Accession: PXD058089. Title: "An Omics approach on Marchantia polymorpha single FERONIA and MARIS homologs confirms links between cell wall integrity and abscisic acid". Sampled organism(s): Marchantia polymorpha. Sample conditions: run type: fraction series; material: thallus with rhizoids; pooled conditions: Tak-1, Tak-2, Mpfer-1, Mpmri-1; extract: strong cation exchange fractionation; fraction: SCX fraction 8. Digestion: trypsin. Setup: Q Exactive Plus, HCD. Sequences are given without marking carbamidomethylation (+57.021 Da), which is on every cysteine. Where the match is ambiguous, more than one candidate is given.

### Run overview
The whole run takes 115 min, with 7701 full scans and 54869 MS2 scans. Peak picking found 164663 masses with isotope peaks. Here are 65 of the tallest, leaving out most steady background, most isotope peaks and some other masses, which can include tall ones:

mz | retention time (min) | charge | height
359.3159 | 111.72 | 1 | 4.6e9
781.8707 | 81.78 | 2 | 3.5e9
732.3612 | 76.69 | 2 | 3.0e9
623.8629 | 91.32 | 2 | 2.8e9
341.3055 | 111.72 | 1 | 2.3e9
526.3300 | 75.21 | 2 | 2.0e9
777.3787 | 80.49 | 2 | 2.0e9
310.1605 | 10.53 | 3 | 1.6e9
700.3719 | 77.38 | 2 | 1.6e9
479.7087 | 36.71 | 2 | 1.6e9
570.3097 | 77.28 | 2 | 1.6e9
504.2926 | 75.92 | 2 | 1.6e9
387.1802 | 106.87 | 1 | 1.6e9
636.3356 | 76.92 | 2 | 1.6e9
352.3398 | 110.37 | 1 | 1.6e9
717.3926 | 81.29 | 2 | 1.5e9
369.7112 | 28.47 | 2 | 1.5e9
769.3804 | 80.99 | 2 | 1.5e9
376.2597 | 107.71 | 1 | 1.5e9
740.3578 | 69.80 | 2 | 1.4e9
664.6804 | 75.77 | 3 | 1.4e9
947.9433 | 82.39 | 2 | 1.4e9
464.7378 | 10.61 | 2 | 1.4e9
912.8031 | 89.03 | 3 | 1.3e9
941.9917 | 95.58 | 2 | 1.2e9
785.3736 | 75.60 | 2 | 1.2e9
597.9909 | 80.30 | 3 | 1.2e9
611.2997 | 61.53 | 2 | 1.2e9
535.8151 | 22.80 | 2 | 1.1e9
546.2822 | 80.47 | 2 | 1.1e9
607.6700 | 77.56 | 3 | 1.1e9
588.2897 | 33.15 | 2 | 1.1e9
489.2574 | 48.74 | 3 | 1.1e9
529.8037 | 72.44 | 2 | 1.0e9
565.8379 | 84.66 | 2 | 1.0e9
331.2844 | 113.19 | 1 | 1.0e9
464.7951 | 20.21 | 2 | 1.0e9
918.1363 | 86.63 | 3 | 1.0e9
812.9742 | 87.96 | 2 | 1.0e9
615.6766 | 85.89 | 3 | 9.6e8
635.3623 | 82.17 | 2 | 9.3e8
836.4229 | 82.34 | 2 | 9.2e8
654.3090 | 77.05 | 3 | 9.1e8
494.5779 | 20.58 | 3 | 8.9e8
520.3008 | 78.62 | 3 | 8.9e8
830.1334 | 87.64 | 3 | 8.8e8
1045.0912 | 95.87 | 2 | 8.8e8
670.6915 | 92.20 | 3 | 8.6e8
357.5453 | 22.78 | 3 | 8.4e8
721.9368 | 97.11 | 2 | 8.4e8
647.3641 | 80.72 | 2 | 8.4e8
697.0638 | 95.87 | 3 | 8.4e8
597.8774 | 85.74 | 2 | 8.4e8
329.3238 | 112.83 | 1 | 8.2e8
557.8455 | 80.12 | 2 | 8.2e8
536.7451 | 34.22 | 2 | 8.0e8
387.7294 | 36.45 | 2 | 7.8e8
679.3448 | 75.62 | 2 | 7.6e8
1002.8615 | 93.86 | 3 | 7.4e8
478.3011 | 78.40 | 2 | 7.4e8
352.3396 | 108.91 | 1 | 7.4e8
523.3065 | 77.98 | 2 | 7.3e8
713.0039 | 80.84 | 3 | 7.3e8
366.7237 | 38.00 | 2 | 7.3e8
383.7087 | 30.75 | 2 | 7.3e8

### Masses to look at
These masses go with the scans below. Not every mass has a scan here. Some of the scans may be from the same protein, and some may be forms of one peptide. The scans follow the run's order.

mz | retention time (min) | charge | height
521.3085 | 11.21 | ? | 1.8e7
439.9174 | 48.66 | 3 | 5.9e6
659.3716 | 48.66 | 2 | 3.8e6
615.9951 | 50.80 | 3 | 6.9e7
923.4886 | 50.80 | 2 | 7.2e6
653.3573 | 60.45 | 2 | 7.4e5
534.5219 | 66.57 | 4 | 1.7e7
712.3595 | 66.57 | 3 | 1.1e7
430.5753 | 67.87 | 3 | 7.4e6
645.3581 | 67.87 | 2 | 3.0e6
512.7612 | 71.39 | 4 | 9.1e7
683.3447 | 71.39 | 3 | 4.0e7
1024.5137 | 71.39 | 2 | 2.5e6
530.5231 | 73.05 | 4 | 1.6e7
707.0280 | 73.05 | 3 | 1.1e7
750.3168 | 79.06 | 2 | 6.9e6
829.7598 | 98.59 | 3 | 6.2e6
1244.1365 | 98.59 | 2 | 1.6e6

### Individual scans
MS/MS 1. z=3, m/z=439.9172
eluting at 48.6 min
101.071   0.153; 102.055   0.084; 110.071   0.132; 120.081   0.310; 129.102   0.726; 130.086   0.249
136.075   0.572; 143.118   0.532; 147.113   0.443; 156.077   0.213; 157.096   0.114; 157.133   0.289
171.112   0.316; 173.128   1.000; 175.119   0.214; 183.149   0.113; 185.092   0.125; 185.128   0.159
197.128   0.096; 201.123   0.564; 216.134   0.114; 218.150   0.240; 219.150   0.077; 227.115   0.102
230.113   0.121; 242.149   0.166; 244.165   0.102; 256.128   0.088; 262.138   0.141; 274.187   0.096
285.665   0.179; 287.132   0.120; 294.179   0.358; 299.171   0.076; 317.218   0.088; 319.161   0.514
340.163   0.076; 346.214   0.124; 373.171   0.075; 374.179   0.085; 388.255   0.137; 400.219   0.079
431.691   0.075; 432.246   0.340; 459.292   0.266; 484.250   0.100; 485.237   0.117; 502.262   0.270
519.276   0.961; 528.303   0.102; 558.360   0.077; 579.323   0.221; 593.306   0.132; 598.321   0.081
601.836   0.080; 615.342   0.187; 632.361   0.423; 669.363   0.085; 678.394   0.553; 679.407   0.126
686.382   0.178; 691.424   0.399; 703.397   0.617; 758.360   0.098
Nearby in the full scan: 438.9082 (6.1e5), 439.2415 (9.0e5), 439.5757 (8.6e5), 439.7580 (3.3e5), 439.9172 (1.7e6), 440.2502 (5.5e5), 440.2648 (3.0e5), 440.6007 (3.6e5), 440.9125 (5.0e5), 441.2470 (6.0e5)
What each peak is: y1 147.113; y2 262.138; y3 319.161; y4 432.246; y5 519.276; y6 632.361; y7 703.397; b2 216.134; b5 502.262; b6 615.342; b7 686.382; y1-H2O 129.102; y1-NH3 130.086; b3-H2O 299.171; b5-H2O 484.250; b5-NH3 485.237; b6-NH3 598.321; internal GIA 242.149; internal TQG 287.132; internal SLGD 373.171; internal TQGI 400.219; Q immonium 101.071
Top candidate: SKTQGIALSLGDK
Match confidence: 0.99

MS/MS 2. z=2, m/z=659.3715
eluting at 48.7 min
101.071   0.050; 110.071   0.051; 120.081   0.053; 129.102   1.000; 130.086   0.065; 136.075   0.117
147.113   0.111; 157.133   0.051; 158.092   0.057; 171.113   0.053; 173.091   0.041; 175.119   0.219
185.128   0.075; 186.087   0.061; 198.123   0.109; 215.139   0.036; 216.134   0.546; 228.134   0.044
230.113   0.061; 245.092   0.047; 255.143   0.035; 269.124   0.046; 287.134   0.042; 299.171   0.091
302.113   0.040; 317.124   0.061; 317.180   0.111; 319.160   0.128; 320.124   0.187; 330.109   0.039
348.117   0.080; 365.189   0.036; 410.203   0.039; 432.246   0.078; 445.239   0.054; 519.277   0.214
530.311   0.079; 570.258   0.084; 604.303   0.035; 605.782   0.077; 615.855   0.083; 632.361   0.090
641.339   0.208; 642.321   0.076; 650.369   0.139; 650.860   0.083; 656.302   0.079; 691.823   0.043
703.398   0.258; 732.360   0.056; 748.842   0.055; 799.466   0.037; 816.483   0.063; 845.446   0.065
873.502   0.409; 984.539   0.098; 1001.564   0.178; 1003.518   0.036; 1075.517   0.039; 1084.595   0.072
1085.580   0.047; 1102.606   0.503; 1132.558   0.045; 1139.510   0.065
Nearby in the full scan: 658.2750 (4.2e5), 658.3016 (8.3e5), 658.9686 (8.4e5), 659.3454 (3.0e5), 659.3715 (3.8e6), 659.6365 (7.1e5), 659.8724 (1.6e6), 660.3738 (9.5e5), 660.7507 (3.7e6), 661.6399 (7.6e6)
The same neutral mass as scan 1, in a different charge state and at about the same time. Recurring here: scan 1's b2, y1, y3, y4, y5, y6 and y7.
What each peak is: y1 147.113; y3 319.160; y4 432.246; y5 519.277; y6 632.361; y7 703.398; y8 816.483; y9 873.502; y10 1001.564; y11 1102.606; y12++ 615.855; b2 216.134; b3 317.180; b4 445.239; b8 799.466; y1-H2O 129.102; y1-NH3 130.086; y10-NH3 984.539; y11-H2O 1084.595; y11-NH3 1085.580; b2-H2O 198.123; b3-H2O 299.171; precursor-H2O++ 650.369; precursor-NH3++ 650.860; internal IA-CO 157.133; internal QG-CO 158.092; internal GI 171.113; internal IA 185.128; internal QG 186.087; internal TQ 230.113; internal TQG-H2O 269.124; internal TQG 287.134; Q immonium 101.071
Top candidate: SKTQGIALSLGDK
Match confidence: 0.99

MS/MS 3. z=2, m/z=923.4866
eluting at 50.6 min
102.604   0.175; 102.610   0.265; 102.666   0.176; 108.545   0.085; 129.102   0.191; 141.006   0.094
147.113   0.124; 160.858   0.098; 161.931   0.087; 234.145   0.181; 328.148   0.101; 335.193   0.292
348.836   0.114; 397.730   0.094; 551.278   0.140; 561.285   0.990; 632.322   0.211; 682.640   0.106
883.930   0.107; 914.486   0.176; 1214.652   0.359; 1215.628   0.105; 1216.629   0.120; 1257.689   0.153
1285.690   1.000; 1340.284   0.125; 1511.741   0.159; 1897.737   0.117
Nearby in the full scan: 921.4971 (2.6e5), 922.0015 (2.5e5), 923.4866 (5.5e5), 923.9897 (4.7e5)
What each peak is: y1 147.113; y2 234.145; y3 335.193; y5 561.285; y6 632.322; b10 1214.652; b11 1285.690; y1-H2O 129.102; a11 1257.689; precursor-H2O++ 914.486; internal PET 328.148
Top candidate: LVERPQNYTLAPETSK
Match confidence: 0.90

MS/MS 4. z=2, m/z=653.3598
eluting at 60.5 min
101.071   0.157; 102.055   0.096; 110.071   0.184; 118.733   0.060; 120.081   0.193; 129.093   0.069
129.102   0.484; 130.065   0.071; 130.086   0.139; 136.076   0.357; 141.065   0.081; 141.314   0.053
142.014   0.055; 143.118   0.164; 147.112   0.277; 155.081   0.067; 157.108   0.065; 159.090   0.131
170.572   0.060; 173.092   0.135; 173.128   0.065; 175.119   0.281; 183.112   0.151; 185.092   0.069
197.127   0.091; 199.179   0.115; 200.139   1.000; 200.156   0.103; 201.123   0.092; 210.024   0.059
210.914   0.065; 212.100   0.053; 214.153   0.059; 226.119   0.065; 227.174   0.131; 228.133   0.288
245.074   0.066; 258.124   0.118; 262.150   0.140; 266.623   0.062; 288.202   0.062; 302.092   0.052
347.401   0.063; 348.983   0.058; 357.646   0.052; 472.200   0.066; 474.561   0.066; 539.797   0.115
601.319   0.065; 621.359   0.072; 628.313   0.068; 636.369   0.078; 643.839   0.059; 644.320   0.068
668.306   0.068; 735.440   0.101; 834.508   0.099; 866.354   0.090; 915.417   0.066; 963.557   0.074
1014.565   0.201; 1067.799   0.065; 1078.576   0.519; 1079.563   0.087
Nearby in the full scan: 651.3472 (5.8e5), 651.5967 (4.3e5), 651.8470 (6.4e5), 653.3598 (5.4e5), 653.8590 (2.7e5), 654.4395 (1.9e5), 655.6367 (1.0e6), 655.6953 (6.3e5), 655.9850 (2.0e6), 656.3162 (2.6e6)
What each peak is: y1 147.112; y5 636.369; y6 735.440; y7 834.508; y8 963.557; y9 1078.576; y9++ 539.797; b2 228.133; b4 472.200; y1-H2O 129.102; y1-NH3 130.086; a2 200.139; precursor-CH4SO++ 621.359; E immonium 102.055
Top candidate: NIDEVVM(+15.99)TLKK
Match confidence: 0.99

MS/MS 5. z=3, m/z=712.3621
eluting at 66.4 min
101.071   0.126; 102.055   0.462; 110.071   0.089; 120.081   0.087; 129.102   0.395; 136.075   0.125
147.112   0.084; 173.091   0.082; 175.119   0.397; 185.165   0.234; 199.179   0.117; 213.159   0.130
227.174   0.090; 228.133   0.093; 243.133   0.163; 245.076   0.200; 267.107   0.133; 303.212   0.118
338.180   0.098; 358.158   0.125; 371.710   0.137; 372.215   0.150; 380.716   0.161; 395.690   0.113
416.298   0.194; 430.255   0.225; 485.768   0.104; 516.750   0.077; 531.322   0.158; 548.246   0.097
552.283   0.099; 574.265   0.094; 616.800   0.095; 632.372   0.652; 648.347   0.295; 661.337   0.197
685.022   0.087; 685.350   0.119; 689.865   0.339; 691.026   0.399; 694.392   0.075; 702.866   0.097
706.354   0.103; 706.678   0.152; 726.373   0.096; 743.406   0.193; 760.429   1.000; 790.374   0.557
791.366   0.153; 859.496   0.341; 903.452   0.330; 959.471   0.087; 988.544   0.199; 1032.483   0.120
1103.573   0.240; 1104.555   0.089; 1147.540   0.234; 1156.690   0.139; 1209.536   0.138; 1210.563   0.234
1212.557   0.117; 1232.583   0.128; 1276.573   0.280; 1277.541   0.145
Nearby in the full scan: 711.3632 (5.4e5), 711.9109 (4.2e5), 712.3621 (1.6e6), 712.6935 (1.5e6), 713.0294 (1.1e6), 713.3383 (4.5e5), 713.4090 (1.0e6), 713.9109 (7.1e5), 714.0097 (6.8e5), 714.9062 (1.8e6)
What each peak is: y1 175.119; y2 303.212; y3 416.298; y4 531.322; y5 632.372; y6 760.429; y6++ 380.716; y7 859.496; y7++ 430.255; y8 988.544; y9 1103.573; y9++ 552.283; y10++ 616.800; b5 548.246; b6 661.337; b7 790.374; b7++ 395.690; b8 903.452; b9 1032.483; b9++ 516.750; b10 1147.540; b10++ 574.265; b11 1276.573; y6-NH3 743.406; y6-H2O++ 371.710; y8-H2O++ 485.768; b7-CH4SO 726.373; precursor-CH4SO+++ 691.026; precursor-H2O+++ 706.354; precursor-NH3+++ 706.678; internal VQ 228.133; internal LE 243.133; internal ED 245.076; internal LED 358.158; Q immonium 101.071; E immonium 102.055
Top candidate: KGM(+15.99)SQLELEDEVQTDLKR
Match confidence: 0.99

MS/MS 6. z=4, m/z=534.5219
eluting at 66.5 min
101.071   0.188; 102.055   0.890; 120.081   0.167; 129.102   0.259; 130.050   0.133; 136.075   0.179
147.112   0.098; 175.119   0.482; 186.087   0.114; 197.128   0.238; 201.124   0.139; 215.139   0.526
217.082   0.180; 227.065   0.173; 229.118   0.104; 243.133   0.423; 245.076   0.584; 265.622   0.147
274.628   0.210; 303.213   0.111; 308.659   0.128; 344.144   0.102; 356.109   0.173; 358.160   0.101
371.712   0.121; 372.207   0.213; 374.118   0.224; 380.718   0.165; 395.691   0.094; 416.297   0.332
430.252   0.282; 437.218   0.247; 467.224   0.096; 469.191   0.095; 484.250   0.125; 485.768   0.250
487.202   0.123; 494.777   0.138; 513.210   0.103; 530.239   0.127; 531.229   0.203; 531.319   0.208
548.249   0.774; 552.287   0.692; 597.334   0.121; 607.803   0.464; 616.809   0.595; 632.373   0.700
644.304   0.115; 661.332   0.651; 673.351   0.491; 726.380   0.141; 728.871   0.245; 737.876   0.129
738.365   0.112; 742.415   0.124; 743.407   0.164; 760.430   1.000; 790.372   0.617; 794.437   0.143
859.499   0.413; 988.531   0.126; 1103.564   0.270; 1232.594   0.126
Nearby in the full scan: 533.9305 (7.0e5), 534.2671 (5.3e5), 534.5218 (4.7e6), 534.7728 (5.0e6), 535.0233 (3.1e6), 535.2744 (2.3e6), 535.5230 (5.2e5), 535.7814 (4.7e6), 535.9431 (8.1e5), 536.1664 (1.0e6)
Same neutral mass as scan 5, at another charge and at about the same time. Recurring here: scan 5's y6, y6++, y7, y7++, y8, y9, y9++ and y10++.
What each peak is: y1 175.119; y2 303.213; y3 416.297; y4 531.319; y5 632.373; y6 760.430; y6++ 380.718; y7 859.499; y7++ 430.252; y8 988.531; y8++ 494.777; y9 1103.564; y9++ 552.287; y10++ 616.809; y11++ 673.351; y12++ 737.876; b5 548.249; b5++ 274.628; b6 661.332; b7 790.372; b7++ 395.691; y6-H2O 742.415; y6-NH3 743.407; y6-H2O++ 371.712; y6-NH3++ 372.207; y8-H2O++ 485.768; y10-H2O++ 607.803; y12-H2O++ 728.871; b5-CH4SO 484.250; b5-H2O 530.239; b5-H2O++ 265.622; b6-CH4SO 597.334; b6-NH3 644.304; b7-CH4SO 726.380; internal EV-CO 201.124; internal LE-CO 215.139; internal TD 217.082; internal ED-H2O 227.065; internal EV 229.118; internal LE 243.133; internal ED 245.076; internal DEV 344.144; internal EDE-H2O 356.109; internal LED 358.160; internal EDE 374.118; internal ELED 487.202; Q immonium 101.071; E immonium 102.055
Top candidate: KGM(+15.99)SQLELEDEVQTDLKR
Match confidence: 0.99

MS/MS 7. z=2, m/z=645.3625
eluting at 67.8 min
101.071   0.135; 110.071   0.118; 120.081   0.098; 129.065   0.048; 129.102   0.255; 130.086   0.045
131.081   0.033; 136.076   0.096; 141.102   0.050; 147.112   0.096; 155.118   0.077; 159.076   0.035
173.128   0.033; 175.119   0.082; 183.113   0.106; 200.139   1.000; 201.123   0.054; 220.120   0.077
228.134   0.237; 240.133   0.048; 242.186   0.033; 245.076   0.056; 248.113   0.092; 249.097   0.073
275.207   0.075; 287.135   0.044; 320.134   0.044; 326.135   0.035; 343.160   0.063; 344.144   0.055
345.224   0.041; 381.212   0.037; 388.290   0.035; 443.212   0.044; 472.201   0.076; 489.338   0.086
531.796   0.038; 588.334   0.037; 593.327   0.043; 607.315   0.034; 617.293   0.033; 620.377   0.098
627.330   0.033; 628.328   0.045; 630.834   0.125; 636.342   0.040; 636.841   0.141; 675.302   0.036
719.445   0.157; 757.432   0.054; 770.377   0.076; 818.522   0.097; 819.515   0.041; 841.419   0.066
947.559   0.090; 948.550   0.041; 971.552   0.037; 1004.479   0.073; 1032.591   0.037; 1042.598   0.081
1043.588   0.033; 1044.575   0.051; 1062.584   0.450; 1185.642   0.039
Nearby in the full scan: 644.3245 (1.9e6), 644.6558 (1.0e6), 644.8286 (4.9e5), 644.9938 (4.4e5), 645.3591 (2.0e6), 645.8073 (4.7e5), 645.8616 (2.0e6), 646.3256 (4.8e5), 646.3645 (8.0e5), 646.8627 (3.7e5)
Compared with scan 4, this peptide measures about 15.99 Da lighter. The peaks in common include that scan's b2, b4 and y1. Moved by the same mass: that scan's y5 to 620.377, y6 to 719.445, y7 to 818.522, y8 to 947.559, y9 to 1062.584.
What each peak is: y1 147.112; y2 275.207; y3 388.290; y4 489.338; y5 620.377; y6 719.445; y7 818.522; y8 947.559; y9 1062.584; y9++ 531.796; y10++ 588.334; b2 228.134; b3 343.160; b4 472.201; y1-H2O 129.102; y1-NH3 130.086; y9-H2O 1044.575; b3-NH3 326.135; a2 200.139; precursor-NH3++ 636.841; internal LK 242.186; internal DE 245.076; internal DEV 344.144; internal DEVV 443.212
Top candidate: NIDEVVMTLKK
Match confidence: 0.99

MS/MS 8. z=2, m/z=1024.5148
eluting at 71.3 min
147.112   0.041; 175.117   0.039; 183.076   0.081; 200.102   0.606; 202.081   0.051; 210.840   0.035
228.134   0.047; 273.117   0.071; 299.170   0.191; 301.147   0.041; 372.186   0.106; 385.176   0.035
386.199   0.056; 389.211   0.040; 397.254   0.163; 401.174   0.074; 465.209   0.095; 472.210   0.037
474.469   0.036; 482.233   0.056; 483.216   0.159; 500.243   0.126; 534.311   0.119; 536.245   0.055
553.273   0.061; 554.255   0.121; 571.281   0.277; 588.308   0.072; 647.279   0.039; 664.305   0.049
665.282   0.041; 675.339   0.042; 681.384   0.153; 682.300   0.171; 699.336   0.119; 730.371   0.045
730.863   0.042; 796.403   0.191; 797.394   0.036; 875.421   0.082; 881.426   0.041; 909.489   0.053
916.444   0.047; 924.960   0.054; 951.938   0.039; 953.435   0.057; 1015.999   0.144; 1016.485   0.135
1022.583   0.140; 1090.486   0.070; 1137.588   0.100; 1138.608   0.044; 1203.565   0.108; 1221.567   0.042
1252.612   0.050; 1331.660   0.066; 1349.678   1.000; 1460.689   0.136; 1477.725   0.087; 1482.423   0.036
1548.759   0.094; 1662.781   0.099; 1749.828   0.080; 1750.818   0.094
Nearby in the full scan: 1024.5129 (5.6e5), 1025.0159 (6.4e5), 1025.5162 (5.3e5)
What each peak is: y1 147.112; y3 397.254; y4 534.311; y5 681.384; y7 909.489; y8 1022.583; y9 1137.588; y11 1349.678; y11++ 675.339; y12 1477.725; y13 1548.759; y15 1749.828; y15++ 875.421; y16++ 924.960; b2 200.102; b3 299.170; b4 386.199; b5 500.243; b6 571.281; b7 699.336; b8 796.403; b12 1252.612; y11-H2O 1331.660; y12-NH3 1460.689; y12-H2O++ 730.371; y12-NH3++ 730.863; y16-NH3++ 916.444; b2-NH3 183.076; b5-H2O 482.233; b5-NH3 483.216; b6-H2O 553.273; b6-NH3 554.255; b7-NH3 682.300; precursor-NH3++ 1015.999; internal SN 202.081; internal QV 228.134; internal SNA 273.117; internal VSN 301.147; internal VSNA 372.186; internal SNAQ 401.174; y15 13C 1750.818
Top candidate: AQVSNAQPDDLIDFHHLK
Match confidence: 0.99

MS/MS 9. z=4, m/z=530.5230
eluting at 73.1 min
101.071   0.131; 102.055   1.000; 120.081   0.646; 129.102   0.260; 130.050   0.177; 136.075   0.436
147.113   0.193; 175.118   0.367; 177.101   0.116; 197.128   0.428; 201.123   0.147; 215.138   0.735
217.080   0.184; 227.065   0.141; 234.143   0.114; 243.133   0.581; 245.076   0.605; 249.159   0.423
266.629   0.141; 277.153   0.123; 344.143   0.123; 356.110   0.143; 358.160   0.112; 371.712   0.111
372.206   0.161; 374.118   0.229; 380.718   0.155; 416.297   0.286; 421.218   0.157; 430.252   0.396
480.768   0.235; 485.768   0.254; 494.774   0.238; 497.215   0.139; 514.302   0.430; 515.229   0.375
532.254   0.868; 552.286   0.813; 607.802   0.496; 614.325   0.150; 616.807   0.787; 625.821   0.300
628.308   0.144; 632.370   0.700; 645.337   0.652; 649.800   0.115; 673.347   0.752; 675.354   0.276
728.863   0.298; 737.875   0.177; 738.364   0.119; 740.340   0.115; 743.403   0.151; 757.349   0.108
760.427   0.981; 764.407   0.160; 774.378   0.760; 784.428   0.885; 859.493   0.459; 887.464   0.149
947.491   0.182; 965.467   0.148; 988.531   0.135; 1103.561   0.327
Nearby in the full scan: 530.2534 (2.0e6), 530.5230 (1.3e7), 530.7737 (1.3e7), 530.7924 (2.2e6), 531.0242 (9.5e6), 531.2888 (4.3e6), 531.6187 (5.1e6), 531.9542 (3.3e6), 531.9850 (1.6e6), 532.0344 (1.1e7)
Compared with scan 6, this peptide measures about 16.00 Da lighter. Recurring here: that scan's y7++, y8, y8++, y9, y9++, y10++, y11++ and y12++. Shifted by that mass, divided by the ion's charge: scan 6's b5 to 532.254, b5++ to 266.629, b6 to 645.337, b7 to 774.378.
What each peak is: y1 175.118; y3 416.297; y5 632.370; y6 760.427; y6++ 380.718; y7 859.493; y7++ 430.252; y8 988.531; y8++ 494.774; y9 1103.561; y9++ 552.286; y10++ 616.807; y11++ 673.347; y12++ 737.875; b5 532.254; b5++ 266.629; b6 645.337; b7 774.378; b8 887.464; y4-NH3 514.302; y6-NH3 743.403; y6-H2O++ 371.712; y6-NH3++ 372.206; y8-H2O++ 485.768; y10-H2O++ 607.802; y12-H2O++ 728.863; b5-NH3 515.229; b6-NH3 628.308; b7-NH3 757.349; internal LE-CO 215.138; internal TD 217.080; internal ED-H2O 227.065; internal LE 243.133; internal ED 245.076; internal DEV 344.143; internal EDE-H2O 356.110; internal LED 358.160; internal EDE 374.118; Q immonium 101.071; E immonium 102.055
Top candidate: KGMSQLELEDEVQTDLKR
Match confidence: 0.99

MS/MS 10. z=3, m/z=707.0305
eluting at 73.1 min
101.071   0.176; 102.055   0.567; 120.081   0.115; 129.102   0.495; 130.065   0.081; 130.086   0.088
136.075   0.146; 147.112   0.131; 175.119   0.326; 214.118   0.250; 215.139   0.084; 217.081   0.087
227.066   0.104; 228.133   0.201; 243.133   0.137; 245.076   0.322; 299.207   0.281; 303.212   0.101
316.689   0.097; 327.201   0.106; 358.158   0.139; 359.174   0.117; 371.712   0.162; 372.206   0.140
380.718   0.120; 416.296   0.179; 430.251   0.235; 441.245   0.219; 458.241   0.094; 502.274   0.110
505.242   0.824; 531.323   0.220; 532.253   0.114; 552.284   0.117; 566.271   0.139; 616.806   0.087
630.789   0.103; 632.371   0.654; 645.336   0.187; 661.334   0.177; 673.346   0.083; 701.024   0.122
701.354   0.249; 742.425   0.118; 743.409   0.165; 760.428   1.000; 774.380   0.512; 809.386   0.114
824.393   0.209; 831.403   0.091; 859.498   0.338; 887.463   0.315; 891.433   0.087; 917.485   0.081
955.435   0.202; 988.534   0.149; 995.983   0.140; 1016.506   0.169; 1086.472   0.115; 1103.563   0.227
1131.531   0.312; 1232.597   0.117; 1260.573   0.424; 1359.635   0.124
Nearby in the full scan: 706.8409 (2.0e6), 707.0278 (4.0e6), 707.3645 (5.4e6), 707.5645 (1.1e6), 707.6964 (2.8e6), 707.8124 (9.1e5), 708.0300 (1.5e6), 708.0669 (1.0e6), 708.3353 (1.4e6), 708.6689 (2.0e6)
Same neutral mass as scan 9, at another charge and at about the same time. Recurring here: that scan's y6++, y7, y7++, y8, y9, y9++, y10++ and y11++.
What each peak is: y1 175.119; y2 303.212; y3 416.296; y4 531.323; y5 632.371; y5++ 316.689; y6 760.428; y6++ 380.718; y7 859.498; y7++ 430.251; y8 988.534; y9 1103.563; y9++ 552.284; y10 1232.597; y10++ 616.806; y11++ 673.346; y17++ 995.983; b5 532.253; b6 645.336; b7 774.380; b8 887.463; b9 1016.506; b10 1131.531; b10++ 566.271; b11 1260.573; b11++ 630.789; b12 1359.635; y6-H2O 742.425; y6-NH3 743.409; y6-H2O++ 371.712; y6-NH3++ 372.206; precursor-H2O+++ 701.024; precursor-NH3+++ 701.354; internal LE-CO 215.139; internal TD 217.081; internal ED-H2O 227.066; internal VQ 228.133; internal LE 243.133; internal ED 245.076; internal LED 358.158; Q immonium 101.071; E immonium 102.055
Top candidate: KGMSQLELEDEVQTDLKR
Match confidence: 0.99

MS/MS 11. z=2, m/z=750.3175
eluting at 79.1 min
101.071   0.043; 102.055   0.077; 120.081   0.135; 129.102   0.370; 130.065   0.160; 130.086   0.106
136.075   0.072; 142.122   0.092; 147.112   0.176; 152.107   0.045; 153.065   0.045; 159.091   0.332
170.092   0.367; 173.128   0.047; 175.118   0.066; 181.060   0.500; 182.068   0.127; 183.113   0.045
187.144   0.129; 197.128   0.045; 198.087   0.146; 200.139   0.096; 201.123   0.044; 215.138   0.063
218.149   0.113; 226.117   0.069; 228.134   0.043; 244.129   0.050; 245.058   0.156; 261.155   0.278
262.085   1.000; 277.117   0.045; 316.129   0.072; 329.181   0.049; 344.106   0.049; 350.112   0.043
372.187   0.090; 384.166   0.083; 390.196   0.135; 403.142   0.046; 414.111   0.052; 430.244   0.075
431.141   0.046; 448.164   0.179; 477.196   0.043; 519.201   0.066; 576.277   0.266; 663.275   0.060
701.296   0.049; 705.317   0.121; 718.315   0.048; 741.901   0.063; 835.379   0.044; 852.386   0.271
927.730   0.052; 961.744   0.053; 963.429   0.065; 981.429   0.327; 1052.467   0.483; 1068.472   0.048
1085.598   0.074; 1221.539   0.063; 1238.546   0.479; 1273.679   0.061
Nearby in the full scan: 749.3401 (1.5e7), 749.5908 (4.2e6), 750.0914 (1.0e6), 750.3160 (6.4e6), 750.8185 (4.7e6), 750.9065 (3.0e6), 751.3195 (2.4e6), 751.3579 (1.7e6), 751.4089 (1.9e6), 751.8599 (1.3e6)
What each peak is: y1 147.112; y2 261.155; y3 390.196; y4 576.277; y5 705.317; y6 852.386; y7 981.429; y8 1052.467; y9 1238.546; b2 262.085; b3 448.164; b4 519.201; y1-H2O 129.102; y1-NH3 130.086; y2-NH3 244.129; y3-H2O 372.187; b2-CH4SO 198.087; b2-NH3 245.058; b3-CH4SO 384.166; b3-NH3 431.141; precursor-CH4SO++ 718.315; internal EF 277.117; internal EW 316.129; internal AEFE 477.196; E immonium 102.055; F immonium 120.081; W immonium 159.091
Top candidate: NM(+15.99)WAEFEWENK
Match confidence: 0.99

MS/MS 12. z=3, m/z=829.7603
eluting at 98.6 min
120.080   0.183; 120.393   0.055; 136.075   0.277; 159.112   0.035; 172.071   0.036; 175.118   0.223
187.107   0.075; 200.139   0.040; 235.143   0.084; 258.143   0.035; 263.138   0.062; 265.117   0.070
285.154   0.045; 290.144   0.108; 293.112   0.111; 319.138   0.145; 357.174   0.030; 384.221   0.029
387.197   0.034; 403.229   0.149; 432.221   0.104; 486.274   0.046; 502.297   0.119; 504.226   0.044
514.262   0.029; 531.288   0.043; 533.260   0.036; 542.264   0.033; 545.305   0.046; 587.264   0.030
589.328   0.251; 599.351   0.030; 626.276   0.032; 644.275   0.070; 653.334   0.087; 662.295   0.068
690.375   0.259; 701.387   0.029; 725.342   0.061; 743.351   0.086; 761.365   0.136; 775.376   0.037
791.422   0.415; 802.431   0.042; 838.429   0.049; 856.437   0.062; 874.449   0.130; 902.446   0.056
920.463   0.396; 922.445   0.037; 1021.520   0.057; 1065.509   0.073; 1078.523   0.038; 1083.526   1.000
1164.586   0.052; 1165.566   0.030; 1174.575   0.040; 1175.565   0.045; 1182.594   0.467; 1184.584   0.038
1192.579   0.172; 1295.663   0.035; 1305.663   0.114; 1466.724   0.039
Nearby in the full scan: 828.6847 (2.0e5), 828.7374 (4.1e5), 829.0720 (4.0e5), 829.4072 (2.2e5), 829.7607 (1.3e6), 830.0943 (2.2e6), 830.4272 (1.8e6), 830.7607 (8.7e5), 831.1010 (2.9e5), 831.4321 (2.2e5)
What each peak is: y1 175.118; y2 290.144; y3 403.229; y4 502.297; y5 589.328; y6 690.375; y7 791.422; y8 920.463; y9 1083.526; y9++ 542.264; y10 1182.594; b2 187.107; b5 504.226; b7 662.295; b8 761.365; b9 874.449; b10 1021.520; b12 1192.579; b13 1305.663; y8-H2O 902.446; y9-H2O 1065.509; y9-H2O++ 533.260; y10-H2O 1164.586; y10-NH3 1165.566; b4-H2O 357.174; b6-H2O 587.264; b8-H2O 743.351; b9-H2O 856.437; b12-H2O 1174.575; a2 159.112; internal GN 172.071; internal VY-CO 235.143; internal TGV 258.143; internal VY 263.138; internal YE-CO 265.117; internal GNI 285.154; internal YE 293.112; internal FGN 319.138; internal GNIV 384.221; internal IFGN 432.221; F immonium 120.080; Y immonium 136.075
Top candidate: VSSTETGVIFGNIVYETTSVLDR
Match confidence: 0.99

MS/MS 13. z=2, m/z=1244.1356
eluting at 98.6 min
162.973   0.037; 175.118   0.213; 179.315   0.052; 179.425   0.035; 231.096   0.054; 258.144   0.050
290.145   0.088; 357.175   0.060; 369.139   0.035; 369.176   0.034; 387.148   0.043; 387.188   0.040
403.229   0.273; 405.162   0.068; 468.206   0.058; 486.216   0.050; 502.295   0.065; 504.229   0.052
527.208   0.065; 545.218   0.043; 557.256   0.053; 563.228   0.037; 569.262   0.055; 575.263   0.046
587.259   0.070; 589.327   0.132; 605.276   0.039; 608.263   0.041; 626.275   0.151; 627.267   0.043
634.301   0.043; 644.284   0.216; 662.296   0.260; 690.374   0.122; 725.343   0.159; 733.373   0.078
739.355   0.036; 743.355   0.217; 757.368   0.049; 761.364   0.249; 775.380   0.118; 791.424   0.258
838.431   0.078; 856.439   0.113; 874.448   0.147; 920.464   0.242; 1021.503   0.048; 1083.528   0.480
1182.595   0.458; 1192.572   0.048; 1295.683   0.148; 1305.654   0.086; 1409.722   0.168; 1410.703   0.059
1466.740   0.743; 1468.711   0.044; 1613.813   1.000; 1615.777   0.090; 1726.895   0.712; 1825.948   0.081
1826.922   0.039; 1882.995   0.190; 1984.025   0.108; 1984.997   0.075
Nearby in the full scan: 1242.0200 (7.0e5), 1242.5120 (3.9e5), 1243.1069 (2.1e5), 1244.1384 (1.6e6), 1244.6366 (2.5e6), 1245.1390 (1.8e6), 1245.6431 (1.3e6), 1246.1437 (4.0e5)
The same neutral mass as scan 12, at another charge and at about the same time. Shared peaks include scan 12's y3, y4, y5, y6, y7, y8, y9 and y10.
What each peak is: y1 175.118; y2 290.145; y3 403.229; y4 502.295; y5 589.327; y6 690.374; y7 791.424; y8 920.464; y9 1083.528; y10 1182.595; y11 1295.683; y12 1409.722; y13 1466.740; y14 1613.813; y15 1726.895; y16 1825.948; y17 1882.995; y18 1984.025; b5 504.229; b6 605.276; b7 662.296; b8 761.364; b9 874.448; b12 1192.572; b13 1305.654; b4-H2O 357.175; b5-H2O 486.216; b6-H2O 587.259; b7-H2O 644.284; b8-H2O 743.355; b9-H2O 856.439; a7 634.301; a8 733.373; internal TE 231.096; internal TGV 258.144; internal ETGV 387.188; internal SSTE 405.162
Top candidate: VSSTETGVIFGNIVYETTSVLDR
Match confidence: 0.99

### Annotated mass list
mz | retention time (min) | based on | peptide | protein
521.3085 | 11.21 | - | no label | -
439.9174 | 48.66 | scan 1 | SKTQGIALSLGDK | Coatomer subunit beta (A0A176VSJ2)
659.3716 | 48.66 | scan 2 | SKTQGIALSLGDK | Coatomer subunit beta (A0A176VSJ2)
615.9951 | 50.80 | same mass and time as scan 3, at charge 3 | LVERPQNYTLAPETSK | Coatomer subunit beta (A0A176VSJ2)
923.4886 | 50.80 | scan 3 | LVERPQNYTLAPETSK | Coatomer subunit beta (A0A176VSJ2)
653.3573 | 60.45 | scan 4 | NIDEVVM(+15.99)TLKK | Coatomer subunit beta (A0A176VSJ2)
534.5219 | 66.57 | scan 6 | KGM(+15.99)SQLELEDEVQTDLKR | Coatomer subunit beta (A0A176VSJ2)
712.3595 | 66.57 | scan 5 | KGM(+15.99)SQLELEDEVQTDLKR | Coatomer subunit beta (A0A176VSJ2)
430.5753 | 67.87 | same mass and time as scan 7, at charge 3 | NIDEVVMTLKK | Coatomer subunit beta (A0A176VSJ2)
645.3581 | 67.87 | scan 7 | NIDEVVMTLKK | Coatomer subunit beta (A0A176VSJ2)
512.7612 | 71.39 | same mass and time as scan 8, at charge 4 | AQVSNAQPDDLIDFHHLK | Coatomer subunit beta (A0A176VSJ2)
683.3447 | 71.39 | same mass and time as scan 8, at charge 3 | AQVSNAQPDDLIDFHHLK | Coatomer subunit beta (A0A176VSJ2)
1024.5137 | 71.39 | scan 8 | AQVSNAQPDDLIDFHHLK | Coatomer subunit beta (A0A176VSJ2)
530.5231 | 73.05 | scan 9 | KGMSQLELEDEVQTDLKR | Coatomer subunit beta (A0A176VSJ2)
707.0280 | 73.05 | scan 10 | KGMSQLELEDEVQTDLKR | Coatomer subunit beta (A0A176VSJ2)
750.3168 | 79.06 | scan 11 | NM(+15.99)WAEFEWENK | Coatomer subunit beta (A0A176VSJ2)
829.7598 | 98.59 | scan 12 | VSSTETGVIFGNIVYETTSVLDR | Coatomer subunit beta (A0A176VSJ2)
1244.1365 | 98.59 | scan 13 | VSSTETGVIFGNIVYETTSVLDR | Coatomer subunit beta (A0A176VSJ2)

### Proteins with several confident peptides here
- Scans 1, 2, 3, 4, 5, 6, 7, 8, 9, 10, 11, 12 and 13: 7 peptides of Coatomer subunit beta (AXG93_369s1130, A0A176VSJ2). These scans cover residues 348-358, 669-686, 689-706, 776-791, 799-821, 849-859 and 934-946 of its 953 residues.